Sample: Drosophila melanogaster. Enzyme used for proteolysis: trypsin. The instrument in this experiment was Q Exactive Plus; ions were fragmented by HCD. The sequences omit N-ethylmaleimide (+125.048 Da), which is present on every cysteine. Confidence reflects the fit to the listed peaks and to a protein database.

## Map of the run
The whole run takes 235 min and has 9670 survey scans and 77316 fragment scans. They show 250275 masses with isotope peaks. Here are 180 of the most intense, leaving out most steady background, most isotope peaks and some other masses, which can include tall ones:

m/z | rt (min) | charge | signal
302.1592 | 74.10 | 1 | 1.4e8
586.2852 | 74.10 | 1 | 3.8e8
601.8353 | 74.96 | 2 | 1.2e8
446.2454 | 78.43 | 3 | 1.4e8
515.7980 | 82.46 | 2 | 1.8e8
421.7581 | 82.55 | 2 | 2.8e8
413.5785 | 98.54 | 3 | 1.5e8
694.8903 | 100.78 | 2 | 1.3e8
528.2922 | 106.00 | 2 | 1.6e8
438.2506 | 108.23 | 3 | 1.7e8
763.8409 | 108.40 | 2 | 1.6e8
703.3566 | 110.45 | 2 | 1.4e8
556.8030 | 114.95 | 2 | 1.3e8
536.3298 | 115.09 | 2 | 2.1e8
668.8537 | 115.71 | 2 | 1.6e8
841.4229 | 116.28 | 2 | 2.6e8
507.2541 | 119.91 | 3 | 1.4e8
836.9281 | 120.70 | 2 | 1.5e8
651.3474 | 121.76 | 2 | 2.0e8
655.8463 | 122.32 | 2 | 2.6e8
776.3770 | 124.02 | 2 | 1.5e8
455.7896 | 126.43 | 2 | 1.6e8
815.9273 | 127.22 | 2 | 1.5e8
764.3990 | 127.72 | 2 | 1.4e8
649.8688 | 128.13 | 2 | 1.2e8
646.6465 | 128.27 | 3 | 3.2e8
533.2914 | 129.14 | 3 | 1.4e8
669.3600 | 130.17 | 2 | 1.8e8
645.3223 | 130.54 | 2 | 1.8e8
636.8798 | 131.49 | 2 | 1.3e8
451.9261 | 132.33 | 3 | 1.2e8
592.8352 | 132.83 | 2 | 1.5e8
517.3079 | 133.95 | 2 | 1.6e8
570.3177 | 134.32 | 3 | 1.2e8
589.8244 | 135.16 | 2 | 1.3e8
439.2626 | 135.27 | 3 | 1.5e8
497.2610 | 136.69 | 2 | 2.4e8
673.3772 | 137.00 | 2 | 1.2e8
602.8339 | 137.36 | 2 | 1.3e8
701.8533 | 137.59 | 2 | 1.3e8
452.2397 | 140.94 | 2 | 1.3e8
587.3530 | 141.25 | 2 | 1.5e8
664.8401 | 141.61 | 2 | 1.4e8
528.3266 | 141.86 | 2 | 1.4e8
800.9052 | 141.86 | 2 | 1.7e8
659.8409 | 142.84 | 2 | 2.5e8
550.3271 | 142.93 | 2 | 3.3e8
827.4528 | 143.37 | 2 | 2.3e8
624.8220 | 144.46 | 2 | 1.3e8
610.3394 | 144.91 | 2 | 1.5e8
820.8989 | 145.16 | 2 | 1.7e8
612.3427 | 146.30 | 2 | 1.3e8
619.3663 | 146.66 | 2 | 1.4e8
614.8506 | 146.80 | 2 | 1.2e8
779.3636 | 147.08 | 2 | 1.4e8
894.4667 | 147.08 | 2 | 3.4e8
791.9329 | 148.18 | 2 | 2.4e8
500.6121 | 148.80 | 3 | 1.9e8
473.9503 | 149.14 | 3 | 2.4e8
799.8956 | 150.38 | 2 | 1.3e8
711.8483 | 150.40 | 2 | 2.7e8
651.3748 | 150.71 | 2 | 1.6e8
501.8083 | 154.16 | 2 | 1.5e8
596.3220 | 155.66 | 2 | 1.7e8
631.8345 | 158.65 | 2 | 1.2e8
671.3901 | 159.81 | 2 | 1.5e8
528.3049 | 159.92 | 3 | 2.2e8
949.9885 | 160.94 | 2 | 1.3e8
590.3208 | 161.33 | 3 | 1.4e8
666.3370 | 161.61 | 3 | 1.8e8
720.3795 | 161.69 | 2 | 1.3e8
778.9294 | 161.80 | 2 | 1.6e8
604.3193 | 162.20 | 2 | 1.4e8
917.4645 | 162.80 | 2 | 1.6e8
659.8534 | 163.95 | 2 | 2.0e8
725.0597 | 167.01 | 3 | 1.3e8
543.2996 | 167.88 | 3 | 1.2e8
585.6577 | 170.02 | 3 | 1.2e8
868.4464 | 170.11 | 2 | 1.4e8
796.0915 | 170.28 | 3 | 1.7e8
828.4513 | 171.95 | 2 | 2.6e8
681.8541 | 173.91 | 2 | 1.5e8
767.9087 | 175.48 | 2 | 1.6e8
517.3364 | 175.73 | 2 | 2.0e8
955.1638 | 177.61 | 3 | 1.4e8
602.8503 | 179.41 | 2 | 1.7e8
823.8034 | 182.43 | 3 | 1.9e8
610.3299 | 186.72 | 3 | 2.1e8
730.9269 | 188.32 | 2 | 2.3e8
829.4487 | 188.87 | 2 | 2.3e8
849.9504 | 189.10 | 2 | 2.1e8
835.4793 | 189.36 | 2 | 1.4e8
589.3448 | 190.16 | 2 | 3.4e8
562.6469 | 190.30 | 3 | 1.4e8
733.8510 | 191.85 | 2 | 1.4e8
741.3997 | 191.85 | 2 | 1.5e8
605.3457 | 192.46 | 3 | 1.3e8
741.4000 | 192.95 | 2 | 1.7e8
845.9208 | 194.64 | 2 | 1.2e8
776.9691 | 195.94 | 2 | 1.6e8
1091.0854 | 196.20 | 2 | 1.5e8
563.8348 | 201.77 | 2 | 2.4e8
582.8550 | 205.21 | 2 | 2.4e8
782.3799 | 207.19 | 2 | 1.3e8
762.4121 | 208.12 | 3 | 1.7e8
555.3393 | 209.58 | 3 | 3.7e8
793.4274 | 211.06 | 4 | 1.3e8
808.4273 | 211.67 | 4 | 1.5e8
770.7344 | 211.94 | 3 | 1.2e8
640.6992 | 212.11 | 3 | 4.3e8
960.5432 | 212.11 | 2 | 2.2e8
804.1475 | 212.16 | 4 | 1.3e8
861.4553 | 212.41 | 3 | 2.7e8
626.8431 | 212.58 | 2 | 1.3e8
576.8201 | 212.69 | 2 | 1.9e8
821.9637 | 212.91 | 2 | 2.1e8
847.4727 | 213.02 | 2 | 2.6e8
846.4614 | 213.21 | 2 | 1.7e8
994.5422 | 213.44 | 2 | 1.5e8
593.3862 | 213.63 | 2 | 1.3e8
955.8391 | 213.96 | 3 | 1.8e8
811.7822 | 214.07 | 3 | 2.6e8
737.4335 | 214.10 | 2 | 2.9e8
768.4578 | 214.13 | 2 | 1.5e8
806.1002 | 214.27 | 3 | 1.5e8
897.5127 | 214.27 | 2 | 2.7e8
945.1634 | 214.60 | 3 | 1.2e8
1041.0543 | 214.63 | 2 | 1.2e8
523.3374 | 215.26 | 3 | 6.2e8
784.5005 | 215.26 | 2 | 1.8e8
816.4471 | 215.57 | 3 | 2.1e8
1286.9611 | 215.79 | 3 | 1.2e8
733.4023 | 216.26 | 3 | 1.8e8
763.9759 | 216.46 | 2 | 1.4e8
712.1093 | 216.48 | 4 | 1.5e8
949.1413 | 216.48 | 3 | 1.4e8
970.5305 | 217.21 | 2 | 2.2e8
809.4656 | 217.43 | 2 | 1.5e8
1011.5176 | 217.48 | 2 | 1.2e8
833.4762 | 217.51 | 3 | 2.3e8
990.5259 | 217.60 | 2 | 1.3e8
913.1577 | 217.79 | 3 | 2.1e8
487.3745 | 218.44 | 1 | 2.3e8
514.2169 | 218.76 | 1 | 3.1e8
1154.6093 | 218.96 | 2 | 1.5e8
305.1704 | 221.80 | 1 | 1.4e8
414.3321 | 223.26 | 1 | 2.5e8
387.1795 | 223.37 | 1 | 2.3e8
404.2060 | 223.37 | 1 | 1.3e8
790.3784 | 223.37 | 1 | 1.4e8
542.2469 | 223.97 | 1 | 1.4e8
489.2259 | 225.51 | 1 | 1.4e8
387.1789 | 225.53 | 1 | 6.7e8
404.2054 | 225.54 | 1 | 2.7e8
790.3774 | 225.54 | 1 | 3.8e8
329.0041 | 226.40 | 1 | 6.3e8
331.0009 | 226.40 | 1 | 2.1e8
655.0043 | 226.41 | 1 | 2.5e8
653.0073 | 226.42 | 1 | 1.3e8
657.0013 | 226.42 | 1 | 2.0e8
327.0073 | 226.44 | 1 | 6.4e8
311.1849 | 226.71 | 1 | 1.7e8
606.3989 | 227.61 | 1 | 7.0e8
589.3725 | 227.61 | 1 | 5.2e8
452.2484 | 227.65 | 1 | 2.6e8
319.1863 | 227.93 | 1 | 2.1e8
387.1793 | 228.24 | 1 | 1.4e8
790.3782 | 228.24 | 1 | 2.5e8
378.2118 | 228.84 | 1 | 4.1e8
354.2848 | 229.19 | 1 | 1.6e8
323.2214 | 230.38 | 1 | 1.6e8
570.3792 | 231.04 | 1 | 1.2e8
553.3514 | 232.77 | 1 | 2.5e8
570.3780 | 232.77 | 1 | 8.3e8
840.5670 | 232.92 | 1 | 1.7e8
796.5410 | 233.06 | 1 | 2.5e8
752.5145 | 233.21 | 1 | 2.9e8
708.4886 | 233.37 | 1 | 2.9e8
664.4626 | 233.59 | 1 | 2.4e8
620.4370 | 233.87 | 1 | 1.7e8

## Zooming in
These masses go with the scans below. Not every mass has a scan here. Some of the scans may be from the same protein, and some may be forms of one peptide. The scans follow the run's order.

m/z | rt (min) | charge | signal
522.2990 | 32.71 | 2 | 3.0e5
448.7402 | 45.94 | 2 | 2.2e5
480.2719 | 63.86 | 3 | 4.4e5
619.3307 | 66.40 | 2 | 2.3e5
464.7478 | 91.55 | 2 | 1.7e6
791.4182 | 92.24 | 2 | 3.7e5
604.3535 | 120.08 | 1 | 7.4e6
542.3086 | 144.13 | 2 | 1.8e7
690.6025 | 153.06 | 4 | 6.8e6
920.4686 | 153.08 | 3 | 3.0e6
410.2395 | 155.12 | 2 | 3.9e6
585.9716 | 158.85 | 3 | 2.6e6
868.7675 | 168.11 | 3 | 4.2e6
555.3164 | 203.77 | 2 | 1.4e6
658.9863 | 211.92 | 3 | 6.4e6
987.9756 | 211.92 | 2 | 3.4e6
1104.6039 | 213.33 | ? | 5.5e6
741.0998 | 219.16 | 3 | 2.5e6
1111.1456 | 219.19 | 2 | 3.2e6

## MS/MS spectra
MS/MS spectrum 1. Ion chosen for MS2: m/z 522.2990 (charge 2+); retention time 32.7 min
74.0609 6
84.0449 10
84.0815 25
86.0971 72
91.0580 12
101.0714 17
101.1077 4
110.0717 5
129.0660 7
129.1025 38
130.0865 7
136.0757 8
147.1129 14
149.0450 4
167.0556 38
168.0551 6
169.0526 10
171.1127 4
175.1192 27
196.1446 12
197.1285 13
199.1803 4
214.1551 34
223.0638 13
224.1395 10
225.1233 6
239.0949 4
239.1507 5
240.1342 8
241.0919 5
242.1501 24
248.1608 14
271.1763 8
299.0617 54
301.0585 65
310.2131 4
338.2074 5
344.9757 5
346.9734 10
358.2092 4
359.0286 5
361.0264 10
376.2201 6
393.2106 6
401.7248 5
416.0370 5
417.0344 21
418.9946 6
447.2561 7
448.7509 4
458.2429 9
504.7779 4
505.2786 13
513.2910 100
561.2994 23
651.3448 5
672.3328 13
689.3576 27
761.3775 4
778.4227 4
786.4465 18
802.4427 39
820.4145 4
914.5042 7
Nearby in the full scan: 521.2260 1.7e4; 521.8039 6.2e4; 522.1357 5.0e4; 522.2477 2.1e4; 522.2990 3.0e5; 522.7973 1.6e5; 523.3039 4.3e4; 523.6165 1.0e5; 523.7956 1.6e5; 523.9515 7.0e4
Likeliest peptide: QIIQNAQTK 0.90
Source protein: E3 ubiquitin-protein ligase hyd (hyd, P51592)
Ions assigned:
513.2910 precursor-18^2
86.0971 L/I immonium
802.4427 y7
129.1025 y1-18
214.1551 a2
689.3576 y6
84.0815 K-17 immonium
242.1501 b2
561.2994 y5
101.0714 a1
147.1129 y1
248.1608 y2
672.3328 y6-17
224.1395 b2-18
84.0449 Q-17 immonium
447.2561 y4
130.0865 y1-17
225.1233 b2-17
393.2106 y7-17^2
74.0609 T immonium
376.2201 y3
401.7248 y7^2
338.2074 b3-17
651.3448 b6-17
778.4227 b7-18
101.1077 K immonium
358.2092 y3-18

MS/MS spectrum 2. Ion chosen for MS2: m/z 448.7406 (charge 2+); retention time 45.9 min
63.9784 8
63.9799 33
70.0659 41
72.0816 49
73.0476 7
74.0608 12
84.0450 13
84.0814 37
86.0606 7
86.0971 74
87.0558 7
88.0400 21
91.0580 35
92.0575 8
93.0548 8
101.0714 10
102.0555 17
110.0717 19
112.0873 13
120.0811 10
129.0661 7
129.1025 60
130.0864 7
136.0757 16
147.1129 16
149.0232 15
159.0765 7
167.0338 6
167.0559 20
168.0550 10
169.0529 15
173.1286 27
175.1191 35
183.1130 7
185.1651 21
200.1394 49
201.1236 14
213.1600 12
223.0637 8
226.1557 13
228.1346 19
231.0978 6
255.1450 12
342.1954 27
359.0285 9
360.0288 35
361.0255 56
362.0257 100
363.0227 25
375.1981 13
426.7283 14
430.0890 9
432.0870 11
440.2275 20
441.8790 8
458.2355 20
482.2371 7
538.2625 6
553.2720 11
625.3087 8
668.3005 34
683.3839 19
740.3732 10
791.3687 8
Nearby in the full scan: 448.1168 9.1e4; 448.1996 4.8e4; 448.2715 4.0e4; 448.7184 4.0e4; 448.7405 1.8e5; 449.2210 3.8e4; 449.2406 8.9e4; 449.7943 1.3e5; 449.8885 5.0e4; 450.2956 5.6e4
Likeliest peptide: RGFYTPR 0.35
Source protein: E3 ubiquitin-protein ligase hyd (hyd, P51592), if the peptide is right
Ions assigned:
70.0659 P immonium
175.1191 y1
440.2275 precursor-17^2
136.0757 Y immonium
112.0873 R-17 immonium
255.1450 y2-17
74.0608 T immonium
740.3732 y6
120.0811 F immonium
625.3087 b5

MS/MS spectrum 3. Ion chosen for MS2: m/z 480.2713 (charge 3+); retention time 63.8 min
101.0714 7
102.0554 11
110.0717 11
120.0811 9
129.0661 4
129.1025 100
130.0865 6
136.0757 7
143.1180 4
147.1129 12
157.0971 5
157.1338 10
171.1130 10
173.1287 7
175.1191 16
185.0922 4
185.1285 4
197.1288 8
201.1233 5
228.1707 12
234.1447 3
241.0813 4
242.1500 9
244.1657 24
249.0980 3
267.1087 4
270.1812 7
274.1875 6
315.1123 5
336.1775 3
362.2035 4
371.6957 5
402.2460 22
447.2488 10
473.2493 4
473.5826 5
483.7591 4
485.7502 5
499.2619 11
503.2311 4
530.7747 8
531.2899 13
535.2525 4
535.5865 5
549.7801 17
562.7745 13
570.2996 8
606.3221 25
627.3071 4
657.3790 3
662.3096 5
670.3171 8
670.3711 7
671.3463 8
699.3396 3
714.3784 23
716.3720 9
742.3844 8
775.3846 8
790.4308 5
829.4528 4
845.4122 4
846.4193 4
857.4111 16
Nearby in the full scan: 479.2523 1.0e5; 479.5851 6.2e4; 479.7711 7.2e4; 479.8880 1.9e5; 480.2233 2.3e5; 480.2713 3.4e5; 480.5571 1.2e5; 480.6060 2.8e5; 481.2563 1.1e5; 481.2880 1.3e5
Likeliest peptide: VKLGALDATAHQSK 0.99
Source protein: Protein disulfide-isomerase A6 homolog (CaBP1, Q9V438)
Ions assigned:
129.1025 y1-18
606.3221 y12^2
549.7801 y11^2
857.4111 y8
228.1707 b2
147.1129 y1
110.0717 H immonium
499.2619 y4
447.2488 y13^3
242.1500 internal LGA
570.2996 y5
671.3463 y6
742.3844 y7
101.0714 Q immonium
670.3711 y13^2
130.0865 y1-17
485.7502 y9^2
371.6957 y7^2
362.2035 y3
336.1775 y6^2
234.1447 y2

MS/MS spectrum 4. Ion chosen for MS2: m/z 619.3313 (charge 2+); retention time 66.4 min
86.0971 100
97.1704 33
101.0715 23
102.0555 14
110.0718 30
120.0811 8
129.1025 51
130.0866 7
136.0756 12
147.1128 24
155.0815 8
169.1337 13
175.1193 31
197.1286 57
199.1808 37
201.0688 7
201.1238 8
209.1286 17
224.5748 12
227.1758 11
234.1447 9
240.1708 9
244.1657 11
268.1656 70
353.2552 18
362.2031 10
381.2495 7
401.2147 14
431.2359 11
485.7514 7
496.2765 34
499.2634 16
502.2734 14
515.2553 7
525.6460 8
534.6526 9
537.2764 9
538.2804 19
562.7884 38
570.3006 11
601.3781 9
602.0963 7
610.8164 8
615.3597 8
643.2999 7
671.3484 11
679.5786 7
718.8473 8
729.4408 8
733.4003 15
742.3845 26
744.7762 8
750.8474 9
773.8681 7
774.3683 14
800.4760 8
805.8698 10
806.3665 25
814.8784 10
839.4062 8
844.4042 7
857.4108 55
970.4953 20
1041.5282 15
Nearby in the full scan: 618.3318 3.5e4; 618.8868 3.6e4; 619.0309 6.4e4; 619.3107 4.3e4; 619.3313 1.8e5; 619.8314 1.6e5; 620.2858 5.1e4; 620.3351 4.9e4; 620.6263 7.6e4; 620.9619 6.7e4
Against scan 3, the neutral mass is about 201.14 Da lighter. The peaks in common include that scan's y2, y3, y4, y5, y6, y7, y8 and y9^2.
Likeliest peptide: (+26.02)-LGALDATAHQSK 0.50
Source protein: Protein disulfide-isomerase A6 homolog (CaBP1, Q9V438), if the peptide is right
Ions assigned:
86.0971 L/I immonium
268.1656 b3
197.1286 b2
857.4108 y8
129.1025 y1-18
496.2765 b5
110.0718 H immonium
742.3845 y7
147.1128 y1
101.0715 Q immonium
970.4953 y9
353.2552 a4
499.2634 y4
1041.5282 y10
169.1337 a2
570.3006 y5
671.3484 y6
362.2031 y3
537.2764 b11-18^2
234.1447 y2
240.1708 a3
610.8164 precursor-17^2
839.4062 y8-18
381.2495 b4
485.7514 y9^2
130.0866 y1-17

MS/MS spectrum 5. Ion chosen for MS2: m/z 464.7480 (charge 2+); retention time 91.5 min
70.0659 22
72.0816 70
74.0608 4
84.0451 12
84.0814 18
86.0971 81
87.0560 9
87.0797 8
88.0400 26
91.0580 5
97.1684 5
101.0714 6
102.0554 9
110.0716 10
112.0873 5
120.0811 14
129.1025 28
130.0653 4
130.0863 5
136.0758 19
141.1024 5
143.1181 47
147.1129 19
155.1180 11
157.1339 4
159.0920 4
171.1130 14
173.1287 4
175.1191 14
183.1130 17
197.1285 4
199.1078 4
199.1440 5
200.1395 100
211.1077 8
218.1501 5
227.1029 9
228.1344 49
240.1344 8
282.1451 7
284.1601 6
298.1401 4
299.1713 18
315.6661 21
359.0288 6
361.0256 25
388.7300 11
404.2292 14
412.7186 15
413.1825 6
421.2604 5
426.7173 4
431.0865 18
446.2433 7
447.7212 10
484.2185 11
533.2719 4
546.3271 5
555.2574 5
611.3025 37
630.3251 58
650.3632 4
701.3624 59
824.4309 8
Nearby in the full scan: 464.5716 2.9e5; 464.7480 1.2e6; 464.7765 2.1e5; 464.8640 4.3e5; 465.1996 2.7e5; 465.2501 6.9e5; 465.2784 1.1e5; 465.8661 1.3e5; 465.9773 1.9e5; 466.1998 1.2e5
Likeliest peptide: NLAPEWAK 0.99
Source protein: Protein disulfide-isomerase A6 homolog (CaBP1, Q9V438)
Ions assigned:
200.1395 a2
86.0971 L/I immonium
701.3624 y6
630.3251 y5
228.1344 b2
129.1025 y1-18
70.0659 P immonium
315.6661 y5^2
147.1129 y1
84.0814 K-17 immonium
299.1713 b3
404.2292 y3
84.0451 E-18 immonium
484.2185 internal APEW
227.1029 internal PE
102.0554 E immonium
87.0560 a1
211.1077 b2-17
282.1451 b3-17
413.1825 internal PEW
130.0863 y1-17
218.1501 y2
298.1401 internal APE
533.2719 y4
159.0920 W immonium
199.1078 internal PE-28

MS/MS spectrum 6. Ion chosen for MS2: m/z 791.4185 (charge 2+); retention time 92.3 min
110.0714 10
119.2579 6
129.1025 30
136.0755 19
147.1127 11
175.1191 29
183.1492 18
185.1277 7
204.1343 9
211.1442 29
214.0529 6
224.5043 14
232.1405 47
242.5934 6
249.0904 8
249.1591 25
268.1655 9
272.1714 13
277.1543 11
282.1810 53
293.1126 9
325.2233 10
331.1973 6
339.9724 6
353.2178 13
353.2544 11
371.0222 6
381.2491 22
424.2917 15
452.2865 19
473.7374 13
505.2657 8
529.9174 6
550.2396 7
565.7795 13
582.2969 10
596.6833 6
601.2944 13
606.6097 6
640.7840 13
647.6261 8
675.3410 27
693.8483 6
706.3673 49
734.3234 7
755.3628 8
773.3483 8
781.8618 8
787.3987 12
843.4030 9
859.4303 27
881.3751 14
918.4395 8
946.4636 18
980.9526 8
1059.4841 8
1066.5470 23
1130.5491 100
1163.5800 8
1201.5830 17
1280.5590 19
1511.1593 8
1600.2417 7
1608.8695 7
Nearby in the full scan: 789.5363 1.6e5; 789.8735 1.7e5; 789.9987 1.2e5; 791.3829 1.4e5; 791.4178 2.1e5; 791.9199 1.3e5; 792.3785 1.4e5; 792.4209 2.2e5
Likeliest peptide: VAPLAPSPAAM(+15.99)EVQGK 0.90
Source protein: HLH106 (SREBP, Q24146)
Ions assigned:
1130.5491 y11
282.1810 internal APL
706.3673 y14^2
129.1025 y1-18
1066.5470 y11-64
381.2491 b4
452.2865 b5
946.4636 y9
1201.5830 y12
424.2917 a5
565.7795 y11^2
601.2944 y12^2
473.7374 y9^2
353.2178 internal APLA
147.1127 y1
353.2544 a4
268.1655 b3
204.1343 y2

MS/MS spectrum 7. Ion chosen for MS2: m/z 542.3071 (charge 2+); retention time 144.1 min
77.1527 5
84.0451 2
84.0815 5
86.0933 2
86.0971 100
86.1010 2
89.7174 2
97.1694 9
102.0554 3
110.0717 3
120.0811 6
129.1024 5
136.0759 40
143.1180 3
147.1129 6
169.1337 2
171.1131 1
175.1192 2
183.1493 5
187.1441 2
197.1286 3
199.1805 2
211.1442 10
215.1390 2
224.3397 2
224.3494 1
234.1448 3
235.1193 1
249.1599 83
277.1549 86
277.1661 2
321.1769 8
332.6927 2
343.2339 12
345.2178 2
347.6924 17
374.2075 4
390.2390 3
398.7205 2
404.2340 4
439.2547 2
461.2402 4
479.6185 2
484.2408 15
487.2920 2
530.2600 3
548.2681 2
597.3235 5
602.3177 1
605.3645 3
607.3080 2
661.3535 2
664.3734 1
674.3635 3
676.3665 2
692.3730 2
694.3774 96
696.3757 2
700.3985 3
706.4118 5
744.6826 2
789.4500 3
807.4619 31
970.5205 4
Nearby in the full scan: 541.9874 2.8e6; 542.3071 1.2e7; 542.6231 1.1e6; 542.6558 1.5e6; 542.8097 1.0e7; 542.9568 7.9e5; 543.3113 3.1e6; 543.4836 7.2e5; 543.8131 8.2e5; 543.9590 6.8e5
Likeliest peptide: LYIPLYSSK 0.99
Source protein: E3 ubiquitin-protein ligase hyd (hyd, P51592)
Ions assigned:
86.0971 L/I immonium
694.3774 y6
277.1549 b2
249.1599 a2
136.0759 Y immonium
807.4619 y7
347.6924 y6^2
484.2408 y4
211.1442 internal IP
321.1769 y3
147.1129 y1
183.1493 internal IP-28
84.0815 K-17 immonium
129.1024 y1-18
597.3235 y5
374.2075 internal YIP
404.2340 y7^2
461.2402 internal PLYS
970.5205 y8
234.1448 y2
390.2390 b3
789.4500 y7-18
676.3665 y6-18
487.2920 b4
548.2681 internal PLYSS

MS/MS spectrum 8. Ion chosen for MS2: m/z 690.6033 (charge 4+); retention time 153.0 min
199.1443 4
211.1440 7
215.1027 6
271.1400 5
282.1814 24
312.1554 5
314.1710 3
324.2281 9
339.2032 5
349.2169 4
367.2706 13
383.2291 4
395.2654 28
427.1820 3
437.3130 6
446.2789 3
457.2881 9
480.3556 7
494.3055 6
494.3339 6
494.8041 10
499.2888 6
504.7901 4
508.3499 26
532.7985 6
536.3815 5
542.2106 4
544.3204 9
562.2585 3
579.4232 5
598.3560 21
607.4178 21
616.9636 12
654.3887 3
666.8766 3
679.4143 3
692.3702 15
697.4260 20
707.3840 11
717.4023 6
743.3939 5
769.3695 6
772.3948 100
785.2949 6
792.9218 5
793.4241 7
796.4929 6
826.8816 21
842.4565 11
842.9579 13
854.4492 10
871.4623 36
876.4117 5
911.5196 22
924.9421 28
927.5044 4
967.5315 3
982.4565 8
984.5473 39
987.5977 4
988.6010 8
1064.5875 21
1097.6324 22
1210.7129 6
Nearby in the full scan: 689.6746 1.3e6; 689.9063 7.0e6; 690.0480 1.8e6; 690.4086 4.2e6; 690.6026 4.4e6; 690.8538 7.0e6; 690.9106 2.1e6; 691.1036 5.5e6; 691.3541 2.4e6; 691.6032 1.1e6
Likeliest peptide: KSPSVVVVDPVDDDNEPLFYSPGKR 0.99
Source protein: E3 ubiquitin-protein ligase hyd (hyd, P51592)
Ions assigned:
924.9421 y16^2
911.5196 b9
1064.5875 y9
826.8816 y14^2
598.3560 b6
697.4260 b7
616.9636 y16^3
707.3840 y6
854.4492 y7
544.3204 y5
457.2881 y4
982.4565 y17^2
796.4929 b8
499.2888 b5
769.3695 y13^2
532.7985 y9^2
312.1554 internal VDP
876.4117 y15^2
383.2291 internal PSVV
542.2106 internal PVDDD
349.2169 b7^2
504.7901 b10^2
679.4143 b7-18
427.1820 internal DPVD
967.5315 y8
314.1710 internal VVD
Apparently also in the isolation window: APIIIVPIGSQDR [z=2] - b3 282.1814, b4 395.2654, b5 508.3499, y5 562.2585, b6 607.4178, y7 772.3948, y8 871.4623, y9 984.5473, y10 1097.6324, y11 1210.7129

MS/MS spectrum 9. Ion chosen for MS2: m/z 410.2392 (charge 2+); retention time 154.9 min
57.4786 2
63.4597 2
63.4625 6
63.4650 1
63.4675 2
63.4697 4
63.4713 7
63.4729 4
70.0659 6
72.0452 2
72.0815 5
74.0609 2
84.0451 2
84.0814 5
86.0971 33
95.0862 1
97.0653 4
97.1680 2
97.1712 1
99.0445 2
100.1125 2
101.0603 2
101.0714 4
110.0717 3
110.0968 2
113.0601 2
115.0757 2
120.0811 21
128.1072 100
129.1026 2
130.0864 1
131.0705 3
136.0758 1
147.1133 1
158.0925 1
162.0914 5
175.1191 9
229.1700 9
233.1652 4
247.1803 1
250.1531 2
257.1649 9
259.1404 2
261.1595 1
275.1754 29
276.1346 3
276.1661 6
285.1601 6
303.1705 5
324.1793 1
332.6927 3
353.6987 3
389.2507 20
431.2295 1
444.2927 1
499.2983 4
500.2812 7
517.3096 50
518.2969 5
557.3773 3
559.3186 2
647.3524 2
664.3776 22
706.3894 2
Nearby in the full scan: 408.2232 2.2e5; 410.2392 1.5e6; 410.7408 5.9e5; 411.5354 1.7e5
Likeliest peptide: (+42.01)-IFGANKK 0.75
Source protein: Protein disulfide-isomerase A6 homolog (CaBP1, Q9V438), if the peptide is right
Ions assigned:
128.1072 a1
517.3096 y5
86.0971 L/I immonium
275.1754 a2
664.3776 y6
120.0811 F immonium
389.2507 y3
500.2812 y5-17
285.1601 b2-18
84.0814 K-17 immonium
303.1705 b2
332.6927 y6^2
276.1346 internal FGA
647.3524 y6-17
129.1026 y1-18
130.0864 y1-17
324.1793 y6-17^2
431.2295 b4
147.1133 y1

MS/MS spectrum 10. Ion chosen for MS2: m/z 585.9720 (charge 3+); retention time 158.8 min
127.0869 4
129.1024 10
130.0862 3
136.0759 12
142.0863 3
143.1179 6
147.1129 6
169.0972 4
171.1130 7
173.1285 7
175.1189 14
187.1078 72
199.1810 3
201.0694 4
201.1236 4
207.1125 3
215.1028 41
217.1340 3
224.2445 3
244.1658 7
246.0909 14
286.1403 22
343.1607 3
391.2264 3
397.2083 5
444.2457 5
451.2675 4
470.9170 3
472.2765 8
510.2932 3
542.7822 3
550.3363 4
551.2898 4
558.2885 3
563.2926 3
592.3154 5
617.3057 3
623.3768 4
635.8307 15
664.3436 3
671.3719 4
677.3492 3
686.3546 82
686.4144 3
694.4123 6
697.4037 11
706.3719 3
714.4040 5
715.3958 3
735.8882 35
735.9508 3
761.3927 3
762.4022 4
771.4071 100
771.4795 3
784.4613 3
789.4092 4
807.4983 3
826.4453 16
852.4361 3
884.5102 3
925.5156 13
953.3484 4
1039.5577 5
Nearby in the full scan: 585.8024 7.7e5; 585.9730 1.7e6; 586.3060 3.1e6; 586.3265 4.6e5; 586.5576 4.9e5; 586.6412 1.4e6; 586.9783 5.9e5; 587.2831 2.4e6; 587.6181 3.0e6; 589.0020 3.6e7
Likeliest peptide: DVAVTSSNIFEYVRR 0.90
Source protein: E3 ubiquitin-protein ligase hyd (hyd, P51592)
Ions assigned:
771.4071 y13^2
686.3546 y11^2
187.1078 a2
215.1028 b2
735.8882 y12^2
286.1403 b3
635.8307 y10^2
175.1189 y1
136.0759 Y immonium
171.1130 internal VA
173.1285 internal VT-28
143.1179 internal VA-28
592.3154 y9^2
762.4022 y13-18^2
201.1236 internal VT
677.3492 y11-18^2
852.4361 y6-17

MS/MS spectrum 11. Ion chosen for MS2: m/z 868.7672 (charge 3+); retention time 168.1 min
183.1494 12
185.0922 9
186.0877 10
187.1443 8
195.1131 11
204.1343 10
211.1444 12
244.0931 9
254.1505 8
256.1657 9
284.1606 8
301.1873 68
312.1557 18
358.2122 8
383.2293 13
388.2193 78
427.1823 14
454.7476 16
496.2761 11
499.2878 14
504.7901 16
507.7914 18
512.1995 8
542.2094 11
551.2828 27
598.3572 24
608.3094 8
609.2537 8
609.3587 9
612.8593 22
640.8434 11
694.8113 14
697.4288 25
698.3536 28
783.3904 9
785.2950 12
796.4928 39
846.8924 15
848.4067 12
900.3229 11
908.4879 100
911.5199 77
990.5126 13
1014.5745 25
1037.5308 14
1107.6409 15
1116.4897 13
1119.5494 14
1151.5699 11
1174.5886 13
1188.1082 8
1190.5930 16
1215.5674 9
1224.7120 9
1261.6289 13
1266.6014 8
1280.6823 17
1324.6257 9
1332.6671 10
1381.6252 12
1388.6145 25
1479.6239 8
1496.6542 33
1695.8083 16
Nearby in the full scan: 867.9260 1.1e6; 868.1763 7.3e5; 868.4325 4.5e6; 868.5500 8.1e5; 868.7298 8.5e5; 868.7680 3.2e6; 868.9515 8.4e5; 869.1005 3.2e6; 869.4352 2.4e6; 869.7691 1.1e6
Likeliest peptide: KSPSVVVVDPVDDDNEPLFYSPGK selected as M+1 0.99
Source protein: E3 ubiquitin-protein ligase hyd (hyd, P51592)
Ions assigned:
908.4879 y8
388.2193 y4
911.5199 b9
301.1873 y3
796.4928 b8
1496.6542 y13
698.3536 y6
551.2828 y5
697.4288 b7
598.3572 b6
312.1557 internal VDP
454.7476 y8^2
504.7901 b10^2
1695.8083 b16
1107.6409 b11
846.8924 y15^2
499.2878 b5
1037.5308 y9
427.1823 internal DPVD
383.2293 internal PSVV
1381.6252 y12
211.1444 internal PL
848.4067 b16^2
183.1494 internal PL-28
1151.5699 y10
496.2761 b10-17^2
542.2094 internal PVDDD
204.1343 y2
244.0931 internal NE
185.0922 internal SP
608.3094 internal PLFYS
1266.6014 y11
284.1606 y3-17
1479.6239 y13-17
358.2122 internal PLF

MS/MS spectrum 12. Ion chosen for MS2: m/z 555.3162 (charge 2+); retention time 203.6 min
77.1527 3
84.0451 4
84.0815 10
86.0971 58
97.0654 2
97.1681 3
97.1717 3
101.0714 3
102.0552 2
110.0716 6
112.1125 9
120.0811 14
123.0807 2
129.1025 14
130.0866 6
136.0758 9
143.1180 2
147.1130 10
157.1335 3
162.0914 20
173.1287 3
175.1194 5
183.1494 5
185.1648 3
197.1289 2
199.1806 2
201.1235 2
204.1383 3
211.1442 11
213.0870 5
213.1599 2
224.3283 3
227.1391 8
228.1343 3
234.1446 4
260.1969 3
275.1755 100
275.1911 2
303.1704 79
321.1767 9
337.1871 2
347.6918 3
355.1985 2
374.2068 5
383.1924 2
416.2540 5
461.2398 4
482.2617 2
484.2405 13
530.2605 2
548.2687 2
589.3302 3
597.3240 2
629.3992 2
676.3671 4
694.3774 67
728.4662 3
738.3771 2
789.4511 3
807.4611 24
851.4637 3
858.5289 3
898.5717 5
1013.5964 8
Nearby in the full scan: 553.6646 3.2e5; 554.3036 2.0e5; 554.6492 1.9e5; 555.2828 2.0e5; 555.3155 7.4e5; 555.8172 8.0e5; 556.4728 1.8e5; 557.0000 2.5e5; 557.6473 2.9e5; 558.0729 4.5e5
Compared with scan 7, this peptide measures about 26.02 Da heavier. Shared peaks include scan 7's y1, y2, y3, y4, y5, y6, y6^2 and y7. Shifted by that mass: that scan's b2 to 303.1704, b3 to 416.2540.
Likeliest peptide: (+26.02)-LYIPLYSSK 0.85
Source protein: E3 ubiquitin-protein ligase hyd (hyd, P51592)
Ions assigned:
275.1755 a2
303.1704 b2
694.3774 y6
86.0971 L/I immonium
807.4611 y7
129.1025 y1-18
484.2405 y4
211.1442 internal IP
147.1130 y1
84.0815 K-17 immonium
321.1767 y3
136.0758 Y immonium
112.1125 a1
130.0866 y1-17
374.2068 internal YIP
183.1494 internal IP-28
416.2540 b3
234.1446 y2
461.2398 internal PLYS
676.3671 y6-18
347.6918 y6^2
789.4511 b6
597.3240 y5
548.2687 internal PLYSS

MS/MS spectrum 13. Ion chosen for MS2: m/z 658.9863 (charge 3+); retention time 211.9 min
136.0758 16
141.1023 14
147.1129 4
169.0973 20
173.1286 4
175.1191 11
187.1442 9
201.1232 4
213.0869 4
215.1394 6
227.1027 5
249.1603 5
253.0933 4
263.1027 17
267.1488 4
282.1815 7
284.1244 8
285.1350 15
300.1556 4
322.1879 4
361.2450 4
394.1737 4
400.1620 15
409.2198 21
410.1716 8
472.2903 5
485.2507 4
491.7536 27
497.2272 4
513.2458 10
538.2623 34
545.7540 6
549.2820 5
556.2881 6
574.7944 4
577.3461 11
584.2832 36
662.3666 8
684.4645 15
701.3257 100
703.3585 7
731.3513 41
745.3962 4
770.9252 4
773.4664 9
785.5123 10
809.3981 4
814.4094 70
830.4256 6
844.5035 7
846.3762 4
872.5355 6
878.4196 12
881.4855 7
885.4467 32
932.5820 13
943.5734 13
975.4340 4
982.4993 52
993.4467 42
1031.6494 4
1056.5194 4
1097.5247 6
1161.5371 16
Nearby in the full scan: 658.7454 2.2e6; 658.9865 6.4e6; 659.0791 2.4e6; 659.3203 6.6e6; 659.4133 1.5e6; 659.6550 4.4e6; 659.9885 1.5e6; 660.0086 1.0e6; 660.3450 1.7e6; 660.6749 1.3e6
Likeliest peptide: FHDLAFFDPALYESFR 0.99
Source protein: E3 ubiquitin-protein ligase hyd (hyd, P51592)
Ions assigned:
701.3257 y5
814.4094 y6
982.4993 y8
993.4467 b8
731.3513 b6
584.2832 b5
538.2623 y4
885.4467 y7
491.7536 y8^2
409.2198 y3
169.0973 internal PA
263.1027 internal FD
136.0758 Y immonium
1161.5371 b10
400.1620 b3
285.1350 b2
141.1023 internal PA-28
878.4196 b7
175.1191 y1
513.2458 b4
284.1244 internal DPA
410.1716 internal FFD
282.1815 internal PAL
703.3585 a6
545.7540 b9^2
556.2881 a5
1097.5247 y9
497.2272 b8^2
300.1556 internal DLA
975.4340 b8-18
213.0869 internal DP
485.2507 a4
253.0933 internal HD
322.1879 y2

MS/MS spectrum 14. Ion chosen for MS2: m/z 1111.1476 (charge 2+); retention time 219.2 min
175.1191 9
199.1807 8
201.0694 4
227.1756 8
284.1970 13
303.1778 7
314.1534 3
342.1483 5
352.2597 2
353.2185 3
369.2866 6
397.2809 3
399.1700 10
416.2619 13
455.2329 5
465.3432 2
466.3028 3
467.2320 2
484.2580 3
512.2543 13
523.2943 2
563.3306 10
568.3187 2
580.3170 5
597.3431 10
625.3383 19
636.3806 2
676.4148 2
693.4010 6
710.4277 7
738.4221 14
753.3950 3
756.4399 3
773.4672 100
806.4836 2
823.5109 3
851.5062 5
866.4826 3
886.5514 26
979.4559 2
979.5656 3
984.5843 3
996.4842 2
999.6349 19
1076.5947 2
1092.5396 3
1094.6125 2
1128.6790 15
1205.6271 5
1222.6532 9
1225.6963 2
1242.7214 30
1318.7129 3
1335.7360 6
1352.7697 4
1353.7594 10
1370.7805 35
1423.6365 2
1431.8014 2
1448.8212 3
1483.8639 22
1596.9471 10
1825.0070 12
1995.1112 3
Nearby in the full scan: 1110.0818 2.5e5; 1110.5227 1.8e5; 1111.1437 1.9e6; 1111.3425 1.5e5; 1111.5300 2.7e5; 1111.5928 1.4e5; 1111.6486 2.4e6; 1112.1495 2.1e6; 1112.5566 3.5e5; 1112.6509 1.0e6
Likeliest peptide: LIGLCLLQNELLPLFLQR 0.99
Source protein: E3 ubiquitin-protein ligase hyd (hyd, P51592)
Ions assigned:
773.4672 y6
1370.7805 y11
1242.7214 y10
886.5514 y7
1483.8639 y12
999.6349 y8
625.3383 b5
1128.6790 y9
738.4221 b6
284.1970 b3
512.2543 internal IGLC
416.2619 y3
1825.0070 y14
563.3306 y4
1596.9471 y13
597.3431 a5
399.1700 internal GLC
1353.7594 y11-17
1222.6532 b10
175.1191 y1
199.1807 a2
227.1756 b2
710.4277 a6
303.1778 y2
1335.7360 b11
369.2866 a4
455.2329 internal LCL
342.1483 internal LC
851.5062 b7
1205.6271 b10-17
1352.7697 y11-18
1995.1112 y16
1318.7129 b11-17
979.5656 b8
823.5109 a7
1448.8212 b12
314.1534 internal LC-28
397.2809 b4
756.4399 y6-17
568.3187 internal LCLL
1225.6963 y10-17
676.4148 y5
1431.8014 b12-17

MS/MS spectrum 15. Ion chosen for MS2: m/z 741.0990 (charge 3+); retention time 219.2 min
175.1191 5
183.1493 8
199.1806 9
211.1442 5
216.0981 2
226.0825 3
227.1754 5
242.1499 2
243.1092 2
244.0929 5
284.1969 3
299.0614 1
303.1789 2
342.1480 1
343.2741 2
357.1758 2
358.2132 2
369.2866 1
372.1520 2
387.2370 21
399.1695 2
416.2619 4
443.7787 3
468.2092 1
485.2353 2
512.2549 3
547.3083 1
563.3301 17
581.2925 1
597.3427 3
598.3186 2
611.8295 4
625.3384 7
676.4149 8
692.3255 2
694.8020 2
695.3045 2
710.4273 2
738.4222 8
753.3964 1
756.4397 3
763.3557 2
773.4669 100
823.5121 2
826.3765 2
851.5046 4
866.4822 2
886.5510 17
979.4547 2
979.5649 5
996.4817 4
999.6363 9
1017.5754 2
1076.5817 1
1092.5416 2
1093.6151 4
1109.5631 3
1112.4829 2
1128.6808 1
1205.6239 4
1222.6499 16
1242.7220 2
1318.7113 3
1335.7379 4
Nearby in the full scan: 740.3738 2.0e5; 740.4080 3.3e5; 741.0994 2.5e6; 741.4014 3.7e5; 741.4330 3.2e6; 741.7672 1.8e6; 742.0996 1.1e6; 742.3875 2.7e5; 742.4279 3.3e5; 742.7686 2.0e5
Same neutral mass as scan 14, in a different charge state and at about the same time. The peaks in common include that scan's y3, y4, y5, y6, y7, y8, y9 and y10.
Likeliest peptide: LIGLCLLQNELLPLFLQR 0.99
Source protein: E3 ubiquitin-protein ligase hyd (hyd, P51592)
Ions assigned:
773.4669 y6
387.2370 y6^2
886.5510 y7
563.3301 y4
1222.6499 b10
199.1806 a2
999.6363 y8
738.4222 b6
183.1493 internal LP-28
676.4149 y5
625.3384 b5
211.1442 internal LP
979.5649 b8
244.0929 internal NE
227.1754 b2
175.1191 y1
1205.6239 b10-17
1093.6151 b9
1335.7379 b11
416.2619 y3
851.5046 b7
756.4397 y6-17
226.0825 internal NE-18
1318.7113 b11-17
512.2549 internal IGLC
284.1969 b3
443.7787 y7^2
597.3427 a5
1242.7220 y10
303.1789 y2
485.2353 internal LQNE
372.1520 internal QNE
399.1695 internal GLC
242.1499 internal LQ
243.1092 internal QN
710.4273 a6
823.5121 a7
357.1758 internal NEL
358.2132 internal PLF
216.0981 internal NE-28
342.1480 internal LC
1128.6808 y9
1076.5817 b9-17

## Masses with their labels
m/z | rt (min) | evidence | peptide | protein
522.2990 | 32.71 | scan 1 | QIIQNAQTK | hyd
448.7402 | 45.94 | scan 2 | RGFYTPR (only a guess) | hyd, if the peptide is right
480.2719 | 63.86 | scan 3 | VKLGALDATAHQSK | CaBP1
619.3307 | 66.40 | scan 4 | (+26.02)-LGALDATAHQSK (uncertain) | CaBP1, if the peptide is right
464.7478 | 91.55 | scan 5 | NLAPEWAK | CaBP1
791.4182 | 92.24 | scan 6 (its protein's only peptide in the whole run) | VAPLAPSPAAM(+15.99)EVQGK | SREBP (rests on one peptide)
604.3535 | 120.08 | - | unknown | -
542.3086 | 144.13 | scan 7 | LYIPLYSSK | hyd
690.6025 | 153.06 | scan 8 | KSPSVVVVDPVDDDNEPLFYSPGKR | hyd
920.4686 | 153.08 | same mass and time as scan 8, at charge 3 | KSPSVVVVDPVDDDNEPLFYSPGKR | hyd
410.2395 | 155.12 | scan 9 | (+42.01)-IFGANKK (uncertain) | CaBP1, if the peptide is right
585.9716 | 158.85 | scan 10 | DVAVTSSNIFEYVRR | hyd
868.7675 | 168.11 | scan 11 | KSPSVVVVDPVDDDNEPLFYSPGK selected as M+1 | hyd
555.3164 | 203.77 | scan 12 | (+26.02)-LYIPLYSSK | hyd
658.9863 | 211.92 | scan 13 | FHDLAFFDPALYESFR | hyd
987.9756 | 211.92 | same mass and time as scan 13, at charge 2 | FHDLAFFDPALYESFR | hyd
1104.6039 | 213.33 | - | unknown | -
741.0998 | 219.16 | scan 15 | LIGLCLLQNELLPLFLQR | hyd
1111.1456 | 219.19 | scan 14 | LIGLCLLQNELLPLFLQR | hyd

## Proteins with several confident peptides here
- Scans 1, 7, 8, 10, 11, 12, 13, 14 and 15: 7 peptides of E3 ubiquitin-protein ligase hyd (hyd, P51592). These scans cover residues 2573-2597, 2621-2638, 2651-2675, 2709-2723 and 2858-2866 of its 2885 residues. Scan 2 may belong here too.
- Scans 3 and 5: 2 peptides of Protein disulfide-isomerase A6 homolog (CaBP1, Q9V438). These scans cover residues 191-198 and 207-220 of its 433 residues. Scans 4 and 9 may belong here too.